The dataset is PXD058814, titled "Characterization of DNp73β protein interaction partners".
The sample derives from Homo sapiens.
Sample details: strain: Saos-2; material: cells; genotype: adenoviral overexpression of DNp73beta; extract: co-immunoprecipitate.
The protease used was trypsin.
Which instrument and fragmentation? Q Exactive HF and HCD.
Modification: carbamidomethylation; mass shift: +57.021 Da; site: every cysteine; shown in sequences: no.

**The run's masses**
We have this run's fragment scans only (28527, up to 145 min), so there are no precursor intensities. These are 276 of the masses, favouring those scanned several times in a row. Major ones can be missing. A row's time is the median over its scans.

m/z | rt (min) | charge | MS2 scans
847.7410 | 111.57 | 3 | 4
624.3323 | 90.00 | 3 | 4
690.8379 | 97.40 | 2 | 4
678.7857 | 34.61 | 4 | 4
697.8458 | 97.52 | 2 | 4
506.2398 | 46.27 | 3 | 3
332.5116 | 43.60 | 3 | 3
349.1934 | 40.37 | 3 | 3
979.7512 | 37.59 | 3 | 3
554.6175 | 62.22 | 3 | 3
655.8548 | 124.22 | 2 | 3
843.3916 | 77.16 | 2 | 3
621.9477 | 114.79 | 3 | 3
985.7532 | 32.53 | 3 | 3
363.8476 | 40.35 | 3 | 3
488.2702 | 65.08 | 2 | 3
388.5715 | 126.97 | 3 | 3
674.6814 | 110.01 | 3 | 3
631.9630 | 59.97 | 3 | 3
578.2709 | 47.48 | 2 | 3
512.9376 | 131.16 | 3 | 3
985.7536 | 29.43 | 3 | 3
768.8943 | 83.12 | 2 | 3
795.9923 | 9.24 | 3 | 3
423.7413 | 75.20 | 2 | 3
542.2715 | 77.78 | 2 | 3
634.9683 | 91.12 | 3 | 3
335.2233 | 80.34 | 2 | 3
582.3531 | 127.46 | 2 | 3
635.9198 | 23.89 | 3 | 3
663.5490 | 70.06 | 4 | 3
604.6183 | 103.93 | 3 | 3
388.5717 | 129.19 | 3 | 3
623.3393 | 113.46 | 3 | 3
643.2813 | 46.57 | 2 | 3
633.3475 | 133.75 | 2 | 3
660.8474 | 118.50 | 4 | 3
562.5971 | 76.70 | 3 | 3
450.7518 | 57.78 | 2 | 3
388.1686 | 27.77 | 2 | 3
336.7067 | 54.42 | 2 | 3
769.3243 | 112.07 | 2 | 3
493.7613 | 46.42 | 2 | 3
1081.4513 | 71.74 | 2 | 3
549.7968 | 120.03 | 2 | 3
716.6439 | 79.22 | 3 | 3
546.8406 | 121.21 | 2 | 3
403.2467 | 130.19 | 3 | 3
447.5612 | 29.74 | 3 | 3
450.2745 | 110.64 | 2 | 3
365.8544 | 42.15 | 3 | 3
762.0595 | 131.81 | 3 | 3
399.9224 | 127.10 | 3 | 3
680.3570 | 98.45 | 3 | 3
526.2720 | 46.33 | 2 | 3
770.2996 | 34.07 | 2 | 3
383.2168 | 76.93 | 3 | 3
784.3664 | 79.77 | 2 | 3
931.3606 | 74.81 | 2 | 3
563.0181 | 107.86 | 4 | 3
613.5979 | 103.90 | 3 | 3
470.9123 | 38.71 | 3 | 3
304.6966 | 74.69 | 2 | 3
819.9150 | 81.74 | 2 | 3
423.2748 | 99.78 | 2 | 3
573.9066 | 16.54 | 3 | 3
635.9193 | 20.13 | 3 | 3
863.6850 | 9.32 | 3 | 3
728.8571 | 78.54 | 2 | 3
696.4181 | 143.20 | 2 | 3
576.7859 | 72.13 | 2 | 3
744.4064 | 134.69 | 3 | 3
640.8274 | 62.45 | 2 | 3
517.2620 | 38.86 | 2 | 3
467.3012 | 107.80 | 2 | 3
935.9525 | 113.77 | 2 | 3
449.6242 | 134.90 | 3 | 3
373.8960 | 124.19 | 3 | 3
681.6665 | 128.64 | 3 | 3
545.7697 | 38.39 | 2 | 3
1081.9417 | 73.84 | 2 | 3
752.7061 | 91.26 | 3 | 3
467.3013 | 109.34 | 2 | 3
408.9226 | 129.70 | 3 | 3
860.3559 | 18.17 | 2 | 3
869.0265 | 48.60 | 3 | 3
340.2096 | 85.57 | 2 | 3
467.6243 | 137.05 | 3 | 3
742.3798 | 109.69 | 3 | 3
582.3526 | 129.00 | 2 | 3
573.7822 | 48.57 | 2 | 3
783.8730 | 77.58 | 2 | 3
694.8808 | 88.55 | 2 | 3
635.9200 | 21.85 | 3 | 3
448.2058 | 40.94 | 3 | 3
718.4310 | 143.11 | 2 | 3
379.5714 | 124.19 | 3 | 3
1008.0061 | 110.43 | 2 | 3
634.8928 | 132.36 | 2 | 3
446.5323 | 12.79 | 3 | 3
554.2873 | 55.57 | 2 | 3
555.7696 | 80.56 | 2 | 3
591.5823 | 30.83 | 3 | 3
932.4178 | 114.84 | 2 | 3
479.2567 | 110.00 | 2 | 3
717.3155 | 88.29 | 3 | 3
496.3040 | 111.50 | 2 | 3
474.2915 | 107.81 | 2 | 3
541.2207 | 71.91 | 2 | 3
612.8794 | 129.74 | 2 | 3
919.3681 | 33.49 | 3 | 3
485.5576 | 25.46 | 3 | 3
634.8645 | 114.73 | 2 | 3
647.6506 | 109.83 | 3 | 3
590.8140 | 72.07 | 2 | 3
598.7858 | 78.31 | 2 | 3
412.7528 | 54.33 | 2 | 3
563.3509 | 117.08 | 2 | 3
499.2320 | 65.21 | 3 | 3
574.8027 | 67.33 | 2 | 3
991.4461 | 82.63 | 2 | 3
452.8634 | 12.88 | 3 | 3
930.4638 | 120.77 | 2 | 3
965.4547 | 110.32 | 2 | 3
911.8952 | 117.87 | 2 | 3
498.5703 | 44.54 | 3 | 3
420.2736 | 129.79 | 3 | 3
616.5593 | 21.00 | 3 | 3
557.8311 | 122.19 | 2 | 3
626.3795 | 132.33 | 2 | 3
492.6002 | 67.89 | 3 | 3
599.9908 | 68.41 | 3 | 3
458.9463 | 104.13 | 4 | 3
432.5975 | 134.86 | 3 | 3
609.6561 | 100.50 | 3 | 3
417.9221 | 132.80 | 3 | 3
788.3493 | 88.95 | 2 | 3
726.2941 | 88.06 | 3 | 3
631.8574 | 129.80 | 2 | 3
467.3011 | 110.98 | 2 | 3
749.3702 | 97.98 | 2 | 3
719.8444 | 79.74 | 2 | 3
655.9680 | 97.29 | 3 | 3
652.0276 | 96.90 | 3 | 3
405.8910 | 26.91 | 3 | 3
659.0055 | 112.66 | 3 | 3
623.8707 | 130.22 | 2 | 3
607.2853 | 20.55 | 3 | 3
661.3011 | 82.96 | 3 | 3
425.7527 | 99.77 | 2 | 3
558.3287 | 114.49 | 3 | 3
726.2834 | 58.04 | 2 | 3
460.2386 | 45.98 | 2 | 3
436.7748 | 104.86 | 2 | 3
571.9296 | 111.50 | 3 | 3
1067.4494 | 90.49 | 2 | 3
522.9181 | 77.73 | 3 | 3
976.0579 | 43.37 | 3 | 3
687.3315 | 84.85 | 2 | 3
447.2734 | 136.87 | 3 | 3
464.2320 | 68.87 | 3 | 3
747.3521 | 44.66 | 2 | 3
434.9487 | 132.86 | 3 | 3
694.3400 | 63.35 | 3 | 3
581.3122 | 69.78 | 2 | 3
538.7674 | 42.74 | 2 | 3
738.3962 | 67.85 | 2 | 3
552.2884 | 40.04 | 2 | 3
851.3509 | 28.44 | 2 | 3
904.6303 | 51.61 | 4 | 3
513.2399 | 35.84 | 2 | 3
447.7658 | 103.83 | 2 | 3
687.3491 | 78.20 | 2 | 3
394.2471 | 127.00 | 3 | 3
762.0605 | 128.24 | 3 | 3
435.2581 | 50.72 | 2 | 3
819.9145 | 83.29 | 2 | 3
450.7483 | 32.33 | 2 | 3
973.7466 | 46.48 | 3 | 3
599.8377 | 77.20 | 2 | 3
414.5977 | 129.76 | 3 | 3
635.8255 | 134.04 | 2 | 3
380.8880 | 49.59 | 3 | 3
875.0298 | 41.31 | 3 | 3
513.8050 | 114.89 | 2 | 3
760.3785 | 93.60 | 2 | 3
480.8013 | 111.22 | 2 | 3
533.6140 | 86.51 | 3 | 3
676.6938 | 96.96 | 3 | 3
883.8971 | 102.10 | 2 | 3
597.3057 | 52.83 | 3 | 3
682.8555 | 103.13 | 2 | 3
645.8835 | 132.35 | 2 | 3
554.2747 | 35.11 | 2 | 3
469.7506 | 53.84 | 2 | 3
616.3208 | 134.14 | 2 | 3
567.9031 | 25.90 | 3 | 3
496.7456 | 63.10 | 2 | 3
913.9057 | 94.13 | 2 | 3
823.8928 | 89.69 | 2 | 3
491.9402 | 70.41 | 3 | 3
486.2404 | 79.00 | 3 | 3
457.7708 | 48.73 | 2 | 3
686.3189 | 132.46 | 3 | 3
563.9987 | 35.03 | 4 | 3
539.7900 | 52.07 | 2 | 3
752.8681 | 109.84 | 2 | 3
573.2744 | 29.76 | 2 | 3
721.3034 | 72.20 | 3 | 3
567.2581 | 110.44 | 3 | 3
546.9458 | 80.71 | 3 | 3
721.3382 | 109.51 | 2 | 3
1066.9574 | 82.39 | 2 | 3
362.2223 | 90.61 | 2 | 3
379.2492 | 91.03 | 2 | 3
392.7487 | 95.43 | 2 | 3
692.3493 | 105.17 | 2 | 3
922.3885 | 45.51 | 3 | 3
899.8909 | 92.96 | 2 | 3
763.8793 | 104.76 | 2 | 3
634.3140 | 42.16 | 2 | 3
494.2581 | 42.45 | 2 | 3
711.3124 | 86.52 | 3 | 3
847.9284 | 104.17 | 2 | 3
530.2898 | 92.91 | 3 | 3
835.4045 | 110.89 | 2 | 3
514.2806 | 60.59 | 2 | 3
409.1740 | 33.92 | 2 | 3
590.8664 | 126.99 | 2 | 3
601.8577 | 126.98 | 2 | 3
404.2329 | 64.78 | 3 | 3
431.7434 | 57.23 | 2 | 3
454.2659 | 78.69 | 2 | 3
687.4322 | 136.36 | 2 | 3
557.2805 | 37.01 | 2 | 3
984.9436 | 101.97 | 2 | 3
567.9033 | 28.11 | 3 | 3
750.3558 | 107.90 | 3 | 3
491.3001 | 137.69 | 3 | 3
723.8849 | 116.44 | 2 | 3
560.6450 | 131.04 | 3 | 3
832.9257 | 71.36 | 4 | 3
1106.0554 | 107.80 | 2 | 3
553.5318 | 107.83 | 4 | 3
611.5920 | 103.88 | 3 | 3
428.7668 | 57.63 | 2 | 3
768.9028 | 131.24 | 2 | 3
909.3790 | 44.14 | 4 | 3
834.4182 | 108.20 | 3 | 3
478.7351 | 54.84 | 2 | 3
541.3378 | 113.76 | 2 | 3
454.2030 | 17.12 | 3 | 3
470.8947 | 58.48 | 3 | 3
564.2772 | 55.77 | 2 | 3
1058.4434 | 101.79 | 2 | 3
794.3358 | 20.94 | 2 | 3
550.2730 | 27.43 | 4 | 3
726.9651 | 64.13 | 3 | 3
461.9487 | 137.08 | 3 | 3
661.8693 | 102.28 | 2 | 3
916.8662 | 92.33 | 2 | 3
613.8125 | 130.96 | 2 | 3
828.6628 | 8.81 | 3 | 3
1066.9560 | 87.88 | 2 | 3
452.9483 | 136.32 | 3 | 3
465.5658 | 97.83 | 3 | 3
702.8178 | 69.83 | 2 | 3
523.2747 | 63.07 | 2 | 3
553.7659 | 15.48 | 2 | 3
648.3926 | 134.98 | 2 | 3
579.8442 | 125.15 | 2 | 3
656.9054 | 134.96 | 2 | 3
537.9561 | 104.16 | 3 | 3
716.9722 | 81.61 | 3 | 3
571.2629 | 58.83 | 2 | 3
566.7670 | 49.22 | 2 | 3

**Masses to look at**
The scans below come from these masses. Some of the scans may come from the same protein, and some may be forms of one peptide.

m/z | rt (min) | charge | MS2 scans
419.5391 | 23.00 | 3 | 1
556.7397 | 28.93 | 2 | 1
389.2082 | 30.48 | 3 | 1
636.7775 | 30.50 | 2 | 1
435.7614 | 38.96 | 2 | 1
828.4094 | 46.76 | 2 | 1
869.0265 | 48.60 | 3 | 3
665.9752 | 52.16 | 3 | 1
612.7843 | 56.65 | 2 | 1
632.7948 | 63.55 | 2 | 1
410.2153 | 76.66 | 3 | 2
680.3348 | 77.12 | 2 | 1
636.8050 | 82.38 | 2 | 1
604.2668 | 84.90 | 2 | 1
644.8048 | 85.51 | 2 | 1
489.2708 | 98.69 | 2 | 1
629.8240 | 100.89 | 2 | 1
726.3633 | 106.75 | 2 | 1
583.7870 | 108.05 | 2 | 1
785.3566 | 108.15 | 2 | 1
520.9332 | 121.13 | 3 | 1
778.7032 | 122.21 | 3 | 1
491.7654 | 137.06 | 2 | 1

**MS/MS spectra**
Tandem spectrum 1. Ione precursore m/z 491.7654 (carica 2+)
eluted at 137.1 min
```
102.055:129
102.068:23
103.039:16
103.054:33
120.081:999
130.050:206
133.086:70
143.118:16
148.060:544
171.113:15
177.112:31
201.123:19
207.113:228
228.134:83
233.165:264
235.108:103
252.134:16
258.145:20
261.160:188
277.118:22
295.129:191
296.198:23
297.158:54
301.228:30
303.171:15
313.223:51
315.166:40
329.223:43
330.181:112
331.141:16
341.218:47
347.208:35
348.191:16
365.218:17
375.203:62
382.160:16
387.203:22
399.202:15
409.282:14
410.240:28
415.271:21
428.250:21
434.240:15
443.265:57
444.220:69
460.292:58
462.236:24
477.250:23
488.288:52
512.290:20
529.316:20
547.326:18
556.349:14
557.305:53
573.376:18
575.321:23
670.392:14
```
Peak labels:
148.060  y1+ +E
295.129  y2+ +F
382.160  y3+ +S
261.160  b2+ +LF
488.288  b5+ +IGG
130.050  y1-H2O+
277.118  y2-H2O+
670.392  b7-H2O+
233.165  a2+
460.292  a5+
143.118  internal IG-CO
171.113  internal IG
201.123  internal LS
207.113  internal SF-CO
228.134  internal IGG
235.108  internal SF
258.145  internal GLS
315.166  internal GGLS
330.181  internal LSF-H2O
341.218  internal IGGL
348.191  internal LSF
375.203  internal FIGG
102.055  immonium E
120.081  immonium F
Likeliest peptide: LFIGGLSFE
ID confidence: near certain
From: Heterogeneous nuclear ribonucleoproteins A2/B1 (HNRNPA2B1, P22626) (or a close relative)

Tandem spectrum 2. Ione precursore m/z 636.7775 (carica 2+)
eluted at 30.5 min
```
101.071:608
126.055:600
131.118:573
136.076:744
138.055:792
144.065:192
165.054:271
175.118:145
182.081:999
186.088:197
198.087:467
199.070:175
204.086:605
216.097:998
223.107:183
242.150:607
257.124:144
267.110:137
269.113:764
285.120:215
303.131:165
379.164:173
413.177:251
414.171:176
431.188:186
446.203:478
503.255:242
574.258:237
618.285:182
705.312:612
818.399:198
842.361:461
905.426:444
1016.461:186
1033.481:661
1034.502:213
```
Peak labels: no assignments
Likeliest peptide: none found

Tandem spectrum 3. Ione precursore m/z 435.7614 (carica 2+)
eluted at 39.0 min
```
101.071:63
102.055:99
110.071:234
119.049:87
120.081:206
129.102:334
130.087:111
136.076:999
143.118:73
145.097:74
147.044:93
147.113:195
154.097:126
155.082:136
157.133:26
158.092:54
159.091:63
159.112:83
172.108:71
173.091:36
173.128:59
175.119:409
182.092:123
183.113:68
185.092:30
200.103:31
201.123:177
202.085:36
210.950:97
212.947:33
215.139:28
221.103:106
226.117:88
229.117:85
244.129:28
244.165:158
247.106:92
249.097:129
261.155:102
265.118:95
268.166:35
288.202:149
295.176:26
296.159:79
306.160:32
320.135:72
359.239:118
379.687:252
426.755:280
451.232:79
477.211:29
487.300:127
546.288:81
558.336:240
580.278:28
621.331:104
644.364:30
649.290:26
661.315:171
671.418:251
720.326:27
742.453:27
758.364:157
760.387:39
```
Peak labels:
175.119  y1+ +R
288.202  y2+ +I
359.239  y3+ +A
487.300  y4+ +Q
558.336  y5+ +A
671.418  y6+ +L
742.453  y7+ +A
200.103  b2+ +QA
158.092  y1-NH3+
182.092  b2-H2O+
295.176  b3-H2O+
296.159  b3-NH3+
101.071  a1+
172.108  a2+
426.755  precursor-H2O++
Likeliest peptide: QALAQAIR
ID confidence: near certain
From: Band 4.1-like protein 2 (EPB41L2, O43491)

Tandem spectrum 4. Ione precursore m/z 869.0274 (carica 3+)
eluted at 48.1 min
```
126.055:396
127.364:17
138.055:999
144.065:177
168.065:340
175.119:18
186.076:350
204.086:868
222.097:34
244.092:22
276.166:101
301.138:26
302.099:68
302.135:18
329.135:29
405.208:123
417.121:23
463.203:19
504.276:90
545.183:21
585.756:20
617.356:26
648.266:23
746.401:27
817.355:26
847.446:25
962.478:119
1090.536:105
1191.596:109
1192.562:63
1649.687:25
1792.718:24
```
Peak labels: no assignments
Likeliest peptide: no confident match

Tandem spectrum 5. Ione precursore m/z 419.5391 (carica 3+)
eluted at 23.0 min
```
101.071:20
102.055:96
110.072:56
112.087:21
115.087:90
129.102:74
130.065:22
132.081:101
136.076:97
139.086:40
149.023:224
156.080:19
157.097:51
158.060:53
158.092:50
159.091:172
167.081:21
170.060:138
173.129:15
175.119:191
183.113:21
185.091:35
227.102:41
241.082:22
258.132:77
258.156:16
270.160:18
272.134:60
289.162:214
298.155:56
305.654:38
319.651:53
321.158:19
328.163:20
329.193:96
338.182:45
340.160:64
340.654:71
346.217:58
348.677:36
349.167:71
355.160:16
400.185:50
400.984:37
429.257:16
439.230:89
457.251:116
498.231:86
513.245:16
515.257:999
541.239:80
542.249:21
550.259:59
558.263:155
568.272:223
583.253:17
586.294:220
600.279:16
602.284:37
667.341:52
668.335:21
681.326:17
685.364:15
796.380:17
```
Peak labels:
175.119  y1+ +R
289.162  y2+ +N
515.257  y4+ +PE
258.132  y4++
602.284  y5+ +S
158.092  b2++ +WK
558.263  b4+ +EN
328.163  b5++ +P
272.134  y2-NH3+
498.231  y4-NH3+
681.326  y6-H2O+
298.155  b2-NH3+
541.239  b4-NH3+
319.651  b5-NH3++
157.097  internal PS-CO
167.081  internal PS-H2O
185.091  internal PS
227.102  internal PE
102.055  immonium E
112.087  immonium R-NH3
159.091  immonium W
Likeliest peptide: WKENPSPENR
ID confidence: near certain
From: DNA-binding protein SATB2 (SATB2, Q9UPW6)
Probable second peptide in the scan: RTAQEVETYR (3+, m/z 418.21): b2+ 258.156, b3+ 329.193, y2+ 338.182, y3+ 439.230, b4+ 457.251, y4+ 568.272, b5+ 586.294, y5+ 667.341, b6+ 685.364, y6+ 796.380

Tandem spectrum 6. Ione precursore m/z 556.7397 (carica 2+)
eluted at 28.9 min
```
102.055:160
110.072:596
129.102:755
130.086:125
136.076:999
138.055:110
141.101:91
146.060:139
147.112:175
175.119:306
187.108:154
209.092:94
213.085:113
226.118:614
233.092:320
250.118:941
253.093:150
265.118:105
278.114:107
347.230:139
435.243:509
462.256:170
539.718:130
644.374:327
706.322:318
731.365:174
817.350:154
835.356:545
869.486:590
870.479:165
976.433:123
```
Peak labels:
147.112  y1+ +K
347.230  y3+ +SL
462.256  y4+ +D
706.322  y6+ +DE
835.356  y7+ +E
278.114  b2+ +NY
129.102  y1-H2O+
130.086  y1-NH3+
817.350  y7-H2O+
250.118  a2+
102.055  immonium E
136.076  immonium Y
Likeliest peptide: NYEDEDSLK
ID confidence: very likely
From: DNA topoisomerase 2-alpha (TOP2A, P11388)

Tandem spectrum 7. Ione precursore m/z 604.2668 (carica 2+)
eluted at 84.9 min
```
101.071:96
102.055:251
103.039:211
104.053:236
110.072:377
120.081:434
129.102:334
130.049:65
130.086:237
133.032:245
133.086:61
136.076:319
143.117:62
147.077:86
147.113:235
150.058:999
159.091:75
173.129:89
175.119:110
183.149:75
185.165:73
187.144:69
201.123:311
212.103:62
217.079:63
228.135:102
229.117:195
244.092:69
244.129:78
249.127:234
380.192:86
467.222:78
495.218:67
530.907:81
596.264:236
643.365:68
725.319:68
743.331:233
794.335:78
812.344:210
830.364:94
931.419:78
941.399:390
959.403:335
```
Peak labels:
150.058  y1+ +M
249.127  y2+ +V
380.192  b3+ +ELH
467.222  b4+ +S
596.264  b5+ +E
743.331  b6+ +F
830.364  b7+ +S
959.403  b8+ +E
725.319  b6-H2O+
812.344  b7-H2O+
941.399  b8-H2O+
102.055  a1+
201.123  internal EV-CO
217.079  internal SE
229.117  internal EV
104.053  immonium M
110.072  immonium H
120.081  immonium F
Likeliest peptide: ELHSEFSEVM
ID confidence: near certain
From: Trifunctional enzyme subunit alpha, mitochondrial (HADHA, P40939)

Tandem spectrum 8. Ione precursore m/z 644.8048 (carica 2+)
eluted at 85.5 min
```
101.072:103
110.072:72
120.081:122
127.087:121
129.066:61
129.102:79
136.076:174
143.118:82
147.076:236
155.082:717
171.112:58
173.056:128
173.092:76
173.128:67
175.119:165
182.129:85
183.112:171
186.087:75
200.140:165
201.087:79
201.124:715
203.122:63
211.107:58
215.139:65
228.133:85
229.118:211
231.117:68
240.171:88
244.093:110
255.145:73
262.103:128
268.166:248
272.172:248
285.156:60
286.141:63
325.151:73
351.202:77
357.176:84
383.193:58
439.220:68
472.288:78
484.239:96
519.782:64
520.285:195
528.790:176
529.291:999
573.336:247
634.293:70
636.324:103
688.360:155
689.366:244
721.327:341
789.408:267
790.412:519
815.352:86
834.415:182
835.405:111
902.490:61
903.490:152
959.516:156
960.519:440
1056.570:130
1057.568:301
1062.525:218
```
Peak labels:
147.076  y2+ +GA
262.103  y3+ +D
201.087  b2+ +AE
815.352  b9+
129.066  y2-H2O+
244.093  y3-H2O+
357.176  y4-H2O+
173.092  a2+
Likeliest peptide: AEGSDVANAVLDGA
ID confidence: likely
From: Pyruvate kinase PKM (PKM, P14618), if the peptide is right

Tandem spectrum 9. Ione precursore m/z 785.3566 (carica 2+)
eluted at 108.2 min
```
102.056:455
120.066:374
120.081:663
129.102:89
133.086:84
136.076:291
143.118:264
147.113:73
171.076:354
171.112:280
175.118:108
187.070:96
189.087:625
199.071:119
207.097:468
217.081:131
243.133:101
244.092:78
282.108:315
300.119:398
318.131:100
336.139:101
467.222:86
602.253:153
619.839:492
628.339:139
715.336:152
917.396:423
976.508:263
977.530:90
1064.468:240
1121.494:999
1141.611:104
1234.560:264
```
Peak labels:
120.066  y1+ +T
207.097  y2+ +S
336.139  y3+ +E
602.253  b5+
715.336  b6+ +L
917.396  b8+ +SD
1064.468  b9+ +F
1121.494  b10+ +G
1234.560  b11+ +L
102.056  y1-H2O+
189.087  y2-H2O+
318.131  y3-H2O+
143.118  internal GL-CO
171.112  internal GL
199.071  internal ES-H2O
217.081  internal ES
243.133  internal EL
467.222  internal SHEL
120.081  immonium F
Likeliest peptide: TFSHELSDFGLEST
ID confidence: near certain
From: Protein disulfide-isomerase A3 (PDIA3, P30101)

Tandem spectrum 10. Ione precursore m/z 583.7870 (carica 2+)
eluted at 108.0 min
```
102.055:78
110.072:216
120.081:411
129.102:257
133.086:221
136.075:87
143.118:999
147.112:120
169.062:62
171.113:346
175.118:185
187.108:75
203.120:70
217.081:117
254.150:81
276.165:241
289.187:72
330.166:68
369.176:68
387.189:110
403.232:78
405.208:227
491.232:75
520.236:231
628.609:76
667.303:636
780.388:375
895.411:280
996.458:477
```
Peak labels:
175.118  y1+ +R
276.165  y2+ +T
405.208  y3+ +E
520.236  y4+ +D
667.303  y5+ +F
780.388  y6+ +I
895.411  y7+ +D
996.458  y8+ +T
171.113  b2+ +GI
387.189  b4+ +TD
254.150  b3-H2O+
369.176  b4-H2O+
143.118  a2+
217.081  internal TD
330.166  internal ITD
102.055  immonium E
120.081  immonium F
Likeliest peptide: GITDIFDETR
ID confidence: near certain
From: Serpin B12 (SERPINB12, Q96P63)

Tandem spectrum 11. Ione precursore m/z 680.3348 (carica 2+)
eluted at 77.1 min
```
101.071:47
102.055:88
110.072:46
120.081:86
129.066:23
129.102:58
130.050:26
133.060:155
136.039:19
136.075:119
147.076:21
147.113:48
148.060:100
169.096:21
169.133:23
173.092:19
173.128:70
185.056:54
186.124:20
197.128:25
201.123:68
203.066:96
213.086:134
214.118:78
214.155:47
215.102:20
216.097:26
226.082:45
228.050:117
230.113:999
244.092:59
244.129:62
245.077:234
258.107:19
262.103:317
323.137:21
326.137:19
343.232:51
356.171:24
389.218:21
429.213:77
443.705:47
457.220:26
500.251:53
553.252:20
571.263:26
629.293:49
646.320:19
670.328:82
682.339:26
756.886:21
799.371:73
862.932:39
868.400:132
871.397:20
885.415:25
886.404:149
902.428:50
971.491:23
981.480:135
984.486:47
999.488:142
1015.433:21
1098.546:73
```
Peak labels:
148.060  y1+ +E
262.103  y2+ +N
356.171  b3+ +FAH
457.220  b4+ +T
571.263  b5+ +N
670.328  b6+ +V
799.371  b7+ +E
886.404  b8+ +S
443.705  b8++
999.488  b9+ +L
500.251  b9++
1098.546  b10+ +V
130.050  y1-H2O+
244.092  y2-H2O+
245.077  y2-NH3+
553.252  b5-H2O+
868.400  b8-H2O+
981.480  b9-H2O+
971.491  a9+
102.055  immonium E
110.072  immonium H
120.081  immonium F
Likeliest peptide: FAHTNVESLVNE
ID confidence: very likely
From: Protein disulfide-isomerase A3 (PDIA3, P30101)

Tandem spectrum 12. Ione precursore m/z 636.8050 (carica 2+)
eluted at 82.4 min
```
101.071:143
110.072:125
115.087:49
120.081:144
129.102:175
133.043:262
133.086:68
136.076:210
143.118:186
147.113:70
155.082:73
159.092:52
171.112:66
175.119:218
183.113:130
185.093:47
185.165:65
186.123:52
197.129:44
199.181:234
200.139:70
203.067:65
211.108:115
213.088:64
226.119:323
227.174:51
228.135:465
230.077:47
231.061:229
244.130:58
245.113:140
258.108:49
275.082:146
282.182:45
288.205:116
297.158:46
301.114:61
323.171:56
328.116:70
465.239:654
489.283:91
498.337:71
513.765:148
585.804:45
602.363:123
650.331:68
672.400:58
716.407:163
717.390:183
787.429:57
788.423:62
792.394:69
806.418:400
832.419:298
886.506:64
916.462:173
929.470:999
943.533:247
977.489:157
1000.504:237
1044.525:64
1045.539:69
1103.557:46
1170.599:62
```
Peak labels:
175.119  y1+ +R
288.205  y2+ +I
489.283  y4+ +NS
602.363  y5+ +L
717.390  y6+ +D
832.419  y7+ +D
929.470  y8+ +P
465.239  y8++
231.061  b2+ +DD
203.067  a2+
328.116  internal PDD
Likeliest peptide: DDIPDDLNSIR
ID confidence: near certain
From: Double-stranded RNA-specific adenosine deaminase (ADAR, P55265)

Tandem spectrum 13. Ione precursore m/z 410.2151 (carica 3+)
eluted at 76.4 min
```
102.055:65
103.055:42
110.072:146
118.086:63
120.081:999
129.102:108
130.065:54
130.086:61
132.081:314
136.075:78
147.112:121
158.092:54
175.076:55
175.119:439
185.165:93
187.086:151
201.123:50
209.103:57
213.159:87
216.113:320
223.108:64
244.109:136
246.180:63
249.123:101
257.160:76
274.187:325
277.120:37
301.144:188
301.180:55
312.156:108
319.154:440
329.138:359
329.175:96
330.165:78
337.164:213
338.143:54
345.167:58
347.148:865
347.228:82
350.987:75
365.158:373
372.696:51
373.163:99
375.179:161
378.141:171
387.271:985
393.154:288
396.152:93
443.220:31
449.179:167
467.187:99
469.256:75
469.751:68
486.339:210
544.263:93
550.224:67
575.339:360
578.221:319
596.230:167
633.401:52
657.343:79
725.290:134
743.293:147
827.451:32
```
Peak labels:
175.119  y1+ +R
274.187  y2+ +V
387.271  y3+ +L
486.339  y4+ +V
633.401  y5+ +F
396.152  b3+ +EEH
467.187  b4+ +A
596.230  b5+ +E
743.293  b6+ +F
158.092  y1-NH3+
257.160  y2-NH3+
378.141  b3-H2O+
449.179  b4-H2O+
578.221  b5-H2O+
725.290  b6-H2O+
102.055  a1+
185.165  internal VL-CO
209.103  internal HA
213.159  internal VL
249.123  internal EF-CO
277.120  internal EF
338.143  internal EHA
110.072  immonium H
120.081  immonium F
Likeliest peptide: EEHAEFVLVR
ID confidence: near certain
From: DNA-binding protein SATB2 (SATB2, Q9UPW6) (or a close relative)

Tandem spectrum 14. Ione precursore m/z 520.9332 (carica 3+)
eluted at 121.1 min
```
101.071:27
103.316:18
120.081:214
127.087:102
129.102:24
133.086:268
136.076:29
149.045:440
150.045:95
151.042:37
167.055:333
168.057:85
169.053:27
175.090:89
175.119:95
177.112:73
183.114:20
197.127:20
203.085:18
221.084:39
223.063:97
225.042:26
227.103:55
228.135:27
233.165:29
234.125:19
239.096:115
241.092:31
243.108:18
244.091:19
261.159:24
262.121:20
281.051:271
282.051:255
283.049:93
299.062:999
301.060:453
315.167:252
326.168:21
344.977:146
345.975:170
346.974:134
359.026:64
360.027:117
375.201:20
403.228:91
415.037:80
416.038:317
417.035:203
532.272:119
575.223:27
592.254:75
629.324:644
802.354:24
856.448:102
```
Peak labels:
175.119  y1+ +R
403.228  y3+ +VE
532.272  y4+ +E
629.324  y5+ +P
315.167  y5++
856.448  y7+ +NL
203.085  b2+ +AM
592.254  b5+ +QNF
575.223  b5-NH3+
802.354  b7-NH3+
175.090  a2+
326.168  internal PEV
375.201  internal NFL
101.071  immonium Q
120.081  immonium F
Likeliest peptide: AMQNFLNLPEVER
ID confidence: near certain
From: DNA-binding protein SATB2 (SATB2, Q9UPW6)

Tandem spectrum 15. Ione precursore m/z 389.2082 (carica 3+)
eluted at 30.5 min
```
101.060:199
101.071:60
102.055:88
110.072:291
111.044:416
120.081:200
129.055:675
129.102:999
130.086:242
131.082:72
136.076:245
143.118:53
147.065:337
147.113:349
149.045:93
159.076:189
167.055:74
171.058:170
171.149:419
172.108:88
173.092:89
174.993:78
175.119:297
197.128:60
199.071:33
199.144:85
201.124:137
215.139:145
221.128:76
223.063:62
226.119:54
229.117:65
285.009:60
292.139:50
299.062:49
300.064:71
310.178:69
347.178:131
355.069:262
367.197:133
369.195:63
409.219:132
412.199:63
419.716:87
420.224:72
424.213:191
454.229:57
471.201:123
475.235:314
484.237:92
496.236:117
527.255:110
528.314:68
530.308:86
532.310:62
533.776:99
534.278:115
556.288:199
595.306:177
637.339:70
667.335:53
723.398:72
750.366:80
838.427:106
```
Peak labels:
147.113  y1+ +K
310.178  y2+ +Y
367.197  y3+ +G
496.236  y4+ +E
595.306  y5+ +V
723.398  y6+ +K
838.427  y7+ +D
419.716  y7++
484.237  y8++ +E
533.776  y9++ +V
199.144  b2+ +VV
129.102  y1-H2O+
130.086  y1-NH3+
475.235  y8-H2O++
171.149  a2+
102.055  immonium E
136.076  immonium Y
534.278  y9++ isotope
Likeliest peptide: VVEDKVEGYK
ID confidence: near certain
From: Large ribosomal subunit protein uL4 (RPL4, P36578)

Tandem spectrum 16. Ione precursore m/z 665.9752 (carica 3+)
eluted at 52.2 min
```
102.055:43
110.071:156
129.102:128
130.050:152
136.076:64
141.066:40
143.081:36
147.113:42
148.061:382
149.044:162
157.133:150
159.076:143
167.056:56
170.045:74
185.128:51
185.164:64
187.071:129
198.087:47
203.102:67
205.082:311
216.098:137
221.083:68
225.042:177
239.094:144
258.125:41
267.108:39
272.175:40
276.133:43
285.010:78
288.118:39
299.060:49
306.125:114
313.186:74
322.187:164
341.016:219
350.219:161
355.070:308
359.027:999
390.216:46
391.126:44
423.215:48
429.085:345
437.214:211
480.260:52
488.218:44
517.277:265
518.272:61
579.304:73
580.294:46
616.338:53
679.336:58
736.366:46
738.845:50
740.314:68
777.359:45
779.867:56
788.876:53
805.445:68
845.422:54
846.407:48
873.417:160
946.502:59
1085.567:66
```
Peak labels:
148.061  y1+ +E
205.082  y2+ +G
306.125  y3+ +T
350.219  b3+ +VLH
679.336  b6+ +EAE
736.366  b7+ +G
873.417  b8+ +H
437.214  b8++
1085.567  b10+ +IV
788.876  b14++
130.050  y1-H2O+
187.071  y2-H2O+
288.118  y3-H2O+
779.867  b14-H2O++
185.164  a2+
845.422  a8+
391.126  internal TCE
102.055  immonium E
110.071  immonium H
Likeliest peptide: VLHEAEGHIVTCETNTGE
ID confidence: near certain
From: Small nuclear ribonucleoprotein Sm D3 (SNRPD3, P62318)

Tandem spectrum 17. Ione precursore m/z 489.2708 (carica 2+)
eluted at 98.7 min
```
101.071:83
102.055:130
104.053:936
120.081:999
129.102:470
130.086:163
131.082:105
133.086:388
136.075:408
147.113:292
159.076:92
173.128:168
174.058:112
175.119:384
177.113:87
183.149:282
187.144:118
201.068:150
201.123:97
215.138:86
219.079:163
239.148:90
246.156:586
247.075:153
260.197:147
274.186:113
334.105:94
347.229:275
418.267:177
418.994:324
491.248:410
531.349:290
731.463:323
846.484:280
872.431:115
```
Peak labels:
147.113  y1+ +K
260.197  y2+ +L
347.229  y3+ +S
418.267  y4+ +A
531.349  y5+ +L
731.463  y7+ +SI
846.484  y8+ +D
247.075  b2+ +MD
334.105  b3+ +S
129.102  y1-H2O+
130.086  y1-NH3+
201.123  y4-NH3++
219.079  a2+
104.053  immonium M
Likeliest peptide: MDSILASLK
ID confidence: near certain
From: Trifunctional enzyme subunit alpha, mitochondrial (HADHA, P40939)

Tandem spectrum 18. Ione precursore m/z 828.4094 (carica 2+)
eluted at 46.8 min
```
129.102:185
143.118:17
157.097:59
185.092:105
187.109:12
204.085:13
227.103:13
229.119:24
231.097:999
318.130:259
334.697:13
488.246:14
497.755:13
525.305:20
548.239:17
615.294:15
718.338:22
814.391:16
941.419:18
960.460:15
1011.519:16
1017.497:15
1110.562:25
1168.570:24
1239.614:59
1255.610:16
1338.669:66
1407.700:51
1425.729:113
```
Peak labels:
231.097  y2+ +PD
318.130  y3+ +S
525.305  b5+
1011.519  b10+
1110.562  b11+ +V
1239.614  b12+ +E
1338.669  b13+ +V
1425.729  b14+ +S
497.755  b10-NH3++
1407.700  b14-H2O+
143.118  a2+
157.097  internal SP-CO
185.092  internal SP
187.109  internal SV
227.103  internal PE
229.119  internal VE
Likeliest peptide: AVKPEPTNSSVEVSPD
ID confidence: very likely
From: DNA-binding protein SATB2 (SATB2, Q9UPW6)

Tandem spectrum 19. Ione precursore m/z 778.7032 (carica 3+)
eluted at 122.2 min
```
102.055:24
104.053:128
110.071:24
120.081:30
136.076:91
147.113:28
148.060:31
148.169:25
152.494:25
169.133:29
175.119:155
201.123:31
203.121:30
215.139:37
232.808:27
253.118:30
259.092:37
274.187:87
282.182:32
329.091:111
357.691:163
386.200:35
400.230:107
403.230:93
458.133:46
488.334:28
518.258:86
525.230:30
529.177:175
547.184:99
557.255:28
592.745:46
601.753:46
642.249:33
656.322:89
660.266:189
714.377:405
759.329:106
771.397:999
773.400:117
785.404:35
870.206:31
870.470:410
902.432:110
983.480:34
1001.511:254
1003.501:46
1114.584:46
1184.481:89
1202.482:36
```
Peak labels:
175.119  y1+ +R
274.187  y2+ +V
403.230  y3+ +E
518.258  y4+ +D
714.377  y6+ +PV
357.691  y6++
771.397  y7+ +G
386.200  y7++
870.470  y8+ +V
1001.511  y9+ +M
1114.584  y10+ +L
547.184  b5+
660.266  b6+ +I
759.329  b7+ +V
329.091  b3-H2O+
458.133  b4-H2O+
529.177  b5-H2O+
642.249  b6-H2O+
102.055  a1+
201.123  internal SL
104.053  immonium M
Likeliest peptide: EGCEAIVDTGTSLMVGPVDEVR
ID confidence: near certain
From: Cathepsin D (CTSD, P07339)

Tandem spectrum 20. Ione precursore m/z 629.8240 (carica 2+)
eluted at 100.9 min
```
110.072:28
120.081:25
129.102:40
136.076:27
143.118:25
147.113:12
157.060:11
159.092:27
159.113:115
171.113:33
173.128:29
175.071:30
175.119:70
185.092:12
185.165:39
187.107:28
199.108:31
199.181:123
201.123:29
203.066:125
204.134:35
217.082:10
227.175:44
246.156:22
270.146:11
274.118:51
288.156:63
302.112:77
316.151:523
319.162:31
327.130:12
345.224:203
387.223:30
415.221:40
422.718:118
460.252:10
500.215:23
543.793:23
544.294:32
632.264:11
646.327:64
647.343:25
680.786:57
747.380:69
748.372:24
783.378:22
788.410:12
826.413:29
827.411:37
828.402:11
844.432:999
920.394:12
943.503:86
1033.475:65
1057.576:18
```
Peak labels:
175.119  y1+ +R
345.224  y3+ +GI
460.252  y4+ +D
646.327  y5+ +W
747.380  y6+ +T
844.432  y7+ +P
422.718  y7++
943.503  y8+ +V
203.066  b2+ +SD
316.151  b3+ +I
415.221  b4+ +V
826.413  y7-H2O+
827.411  y7-NH3+
175.071  a2+
288.156  a3+
387.223  a4+
143.118  internal GI-CO
171.113  internal GI
199.108  internal PT
274.118  internal WD-CO
302.112  internal WD
500.215  internal PTWD
159.092  immonium W
Likeliest peptide: SDIVPTWDGIR
ID confidence: near certain
From: Double-stranded RNA-specific adenosine deaminase (ADAR, P55265)

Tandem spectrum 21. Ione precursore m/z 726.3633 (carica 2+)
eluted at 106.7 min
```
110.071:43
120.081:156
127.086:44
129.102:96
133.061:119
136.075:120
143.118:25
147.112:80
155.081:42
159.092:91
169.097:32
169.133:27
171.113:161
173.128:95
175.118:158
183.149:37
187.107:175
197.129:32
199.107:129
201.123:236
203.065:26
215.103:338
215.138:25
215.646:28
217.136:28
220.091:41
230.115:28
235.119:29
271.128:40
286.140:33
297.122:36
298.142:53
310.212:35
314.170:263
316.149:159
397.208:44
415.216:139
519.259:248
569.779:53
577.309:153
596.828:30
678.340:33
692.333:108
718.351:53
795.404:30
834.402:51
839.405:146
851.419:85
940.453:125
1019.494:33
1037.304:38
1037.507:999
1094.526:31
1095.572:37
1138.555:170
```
Peak labels:
175.118  y1+ +R
577.309  y5+
692.333  y6+ +D
839.405  y7+ +F
940.453  y8+ +T
1037.507  y9+ +P
519.259  y9++
1138.555  y10+ +T
569.779  y10++
215.103  b2+ +VD
314.170  b3+ +V
415.216  b4+ +T
1019.494  y9-H2O+
397.208  b4-H2O+
187.107  a2+
143.118  internal GL-CO
171.113  internal GL
173.128  internal VT-CO
199.107  internal TP
201.123  internal VT
316.149  internal DVT
120.081  immonium F
Likeliest peptide: VDVTPTFDTMGLR
ID confidence: near certain
From: Eukaryotic initiation factor 4A-III (EIF4A3, P38919)

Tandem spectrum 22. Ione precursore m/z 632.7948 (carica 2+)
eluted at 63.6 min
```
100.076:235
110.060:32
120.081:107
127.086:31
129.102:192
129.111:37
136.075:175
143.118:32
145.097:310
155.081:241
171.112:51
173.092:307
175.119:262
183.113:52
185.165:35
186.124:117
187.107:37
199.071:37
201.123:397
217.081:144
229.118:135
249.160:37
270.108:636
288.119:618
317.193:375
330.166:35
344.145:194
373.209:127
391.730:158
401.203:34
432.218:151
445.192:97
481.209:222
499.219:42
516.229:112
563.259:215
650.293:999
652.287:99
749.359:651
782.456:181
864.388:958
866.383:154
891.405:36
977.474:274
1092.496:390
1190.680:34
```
Peak labels:
175.119  y1+ +R
749.359  y6+
864.388  y7+ +D
977.474  y8+ +L
288.119  b3+ +AES
401.203  b4+ +L
516.229  b5+ +D
270.108  b3-H2O+
173.092  a2+
373.209  a4+
330.166  internal ESL
344.145  internal LDD
445.192  internal ESLD
Likeliest peptide: AESLDDQMLSR
ID confidence: very likely
From: FYVE, RhoGEF and PH domain-containing protein 6 (FGD6, Q6ZV73)

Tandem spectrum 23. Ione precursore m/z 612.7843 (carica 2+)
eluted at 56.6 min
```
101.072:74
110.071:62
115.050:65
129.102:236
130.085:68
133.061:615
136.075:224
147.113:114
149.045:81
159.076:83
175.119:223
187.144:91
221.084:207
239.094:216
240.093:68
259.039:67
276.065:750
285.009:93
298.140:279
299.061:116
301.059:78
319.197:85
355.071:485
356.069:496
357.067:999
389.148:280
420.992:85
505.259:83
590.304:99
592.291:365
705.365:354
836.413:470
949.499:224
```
Peak labels:
147.113  y1+ +K
319.197  y3+ +TA
505.259  y5+ +GE
592.291  y6+ +S
705.365  y7+ +L
836.413  y8+ +M
949.499  y9+ +I
276.065  b2+ +DC
389.148  b3+ +I
129.102  y1-H2O+
130.085  y1-NH3+
Likeliest peptide: DCIMLSGETAK
ID confidence: near certain
From: Pyruvate kinase PKM (PKM, P14618) (or a close relative)

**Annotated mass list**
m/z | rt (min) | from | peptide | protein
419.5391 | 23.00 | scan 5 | WKENPSPENR | SATB2
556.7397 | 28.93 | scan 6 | NYEDEDSLK | TOP2A
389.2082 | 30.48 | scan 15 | VVEDKVEGYK | RPL4
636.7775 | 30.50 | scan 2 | not assigned | -
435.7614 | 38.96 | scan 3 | QALAQAIR | EPB41L2
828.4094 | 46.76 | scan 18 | AVKPEPTNSSVEVSPD | SATB2
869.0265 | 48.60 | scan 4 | not assigned | -
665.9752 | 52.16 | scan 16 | VLHEAEGHIVTCETNTGE | SNRPD3
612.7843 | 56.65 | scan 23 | DCIMLSGETAK | PKM (or a close relative)
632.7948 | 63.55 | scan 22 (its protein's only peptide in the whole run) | AESLDDQMLSR | FGD6 (rests on one peptide)
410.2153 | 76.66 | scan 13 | EEHAEFVLVR | SATB2 (or a close relative)
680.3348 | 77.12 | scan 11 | FAHTNVESLVNE | PDIA3
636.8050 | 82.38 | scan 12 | DDIPDDLNSIR | ADAR
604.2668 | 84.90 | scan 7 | ELHSEFSEVM | HADHA
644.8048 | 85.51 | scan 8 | AEGSDVANAVLDGA (uncertain) | PKM, if the peptide is right
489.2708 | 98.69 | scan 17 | MDSILASLK | HADHA
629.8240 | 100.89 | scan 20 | SDIVPTWDGIR | ADAR
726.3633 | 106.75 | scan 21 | VDVTPTFDTMGLR | EIF4A3
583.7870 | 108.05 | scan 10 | GITDIFDETR | SERPINB12
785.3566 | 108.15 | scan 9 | TFSHELSDFGLEST | PDIA3
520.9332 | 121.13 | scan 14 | AMQNFLNLPEVER | SATB2
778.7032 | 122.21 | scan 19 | EGCEAIVDTGTSLMVGPVDEVR | CTSD
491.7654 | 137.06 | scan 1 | LFIGGLSFE | HNRNPA2B1 (or a close relative)

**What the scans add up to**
- Scans 5, 13, 14 and 18: 4 peptides of DNA-binding protein SATB2 (SATB2, Q9UPW6). These scans cover residues 79-88, 348-363, 417-429 and 523-532 of its 733 residues. 1 of the peptides could also come from a close relative.
- Scans 7 and 17: 2 peptides of Trifunctional enzyme subunit alpha, mitochondrial (HADHA, P40939). These scans cover residues 67-76 and 652-660 of its 763 residues.
- Scans 9 and 11: 2 peptides of Protein disulfide-isomerase A3 (PDIA3, P30101). These scans cover residues 184-195 and 306-319 of its 505 residues.
- Scans 12 and 20: 2 peptides of Double-stranded RNA-specific adenosine deaminase (ADAR, P55265). These scans cover residues 457-467 and 1016-1026 of its 1226 residues.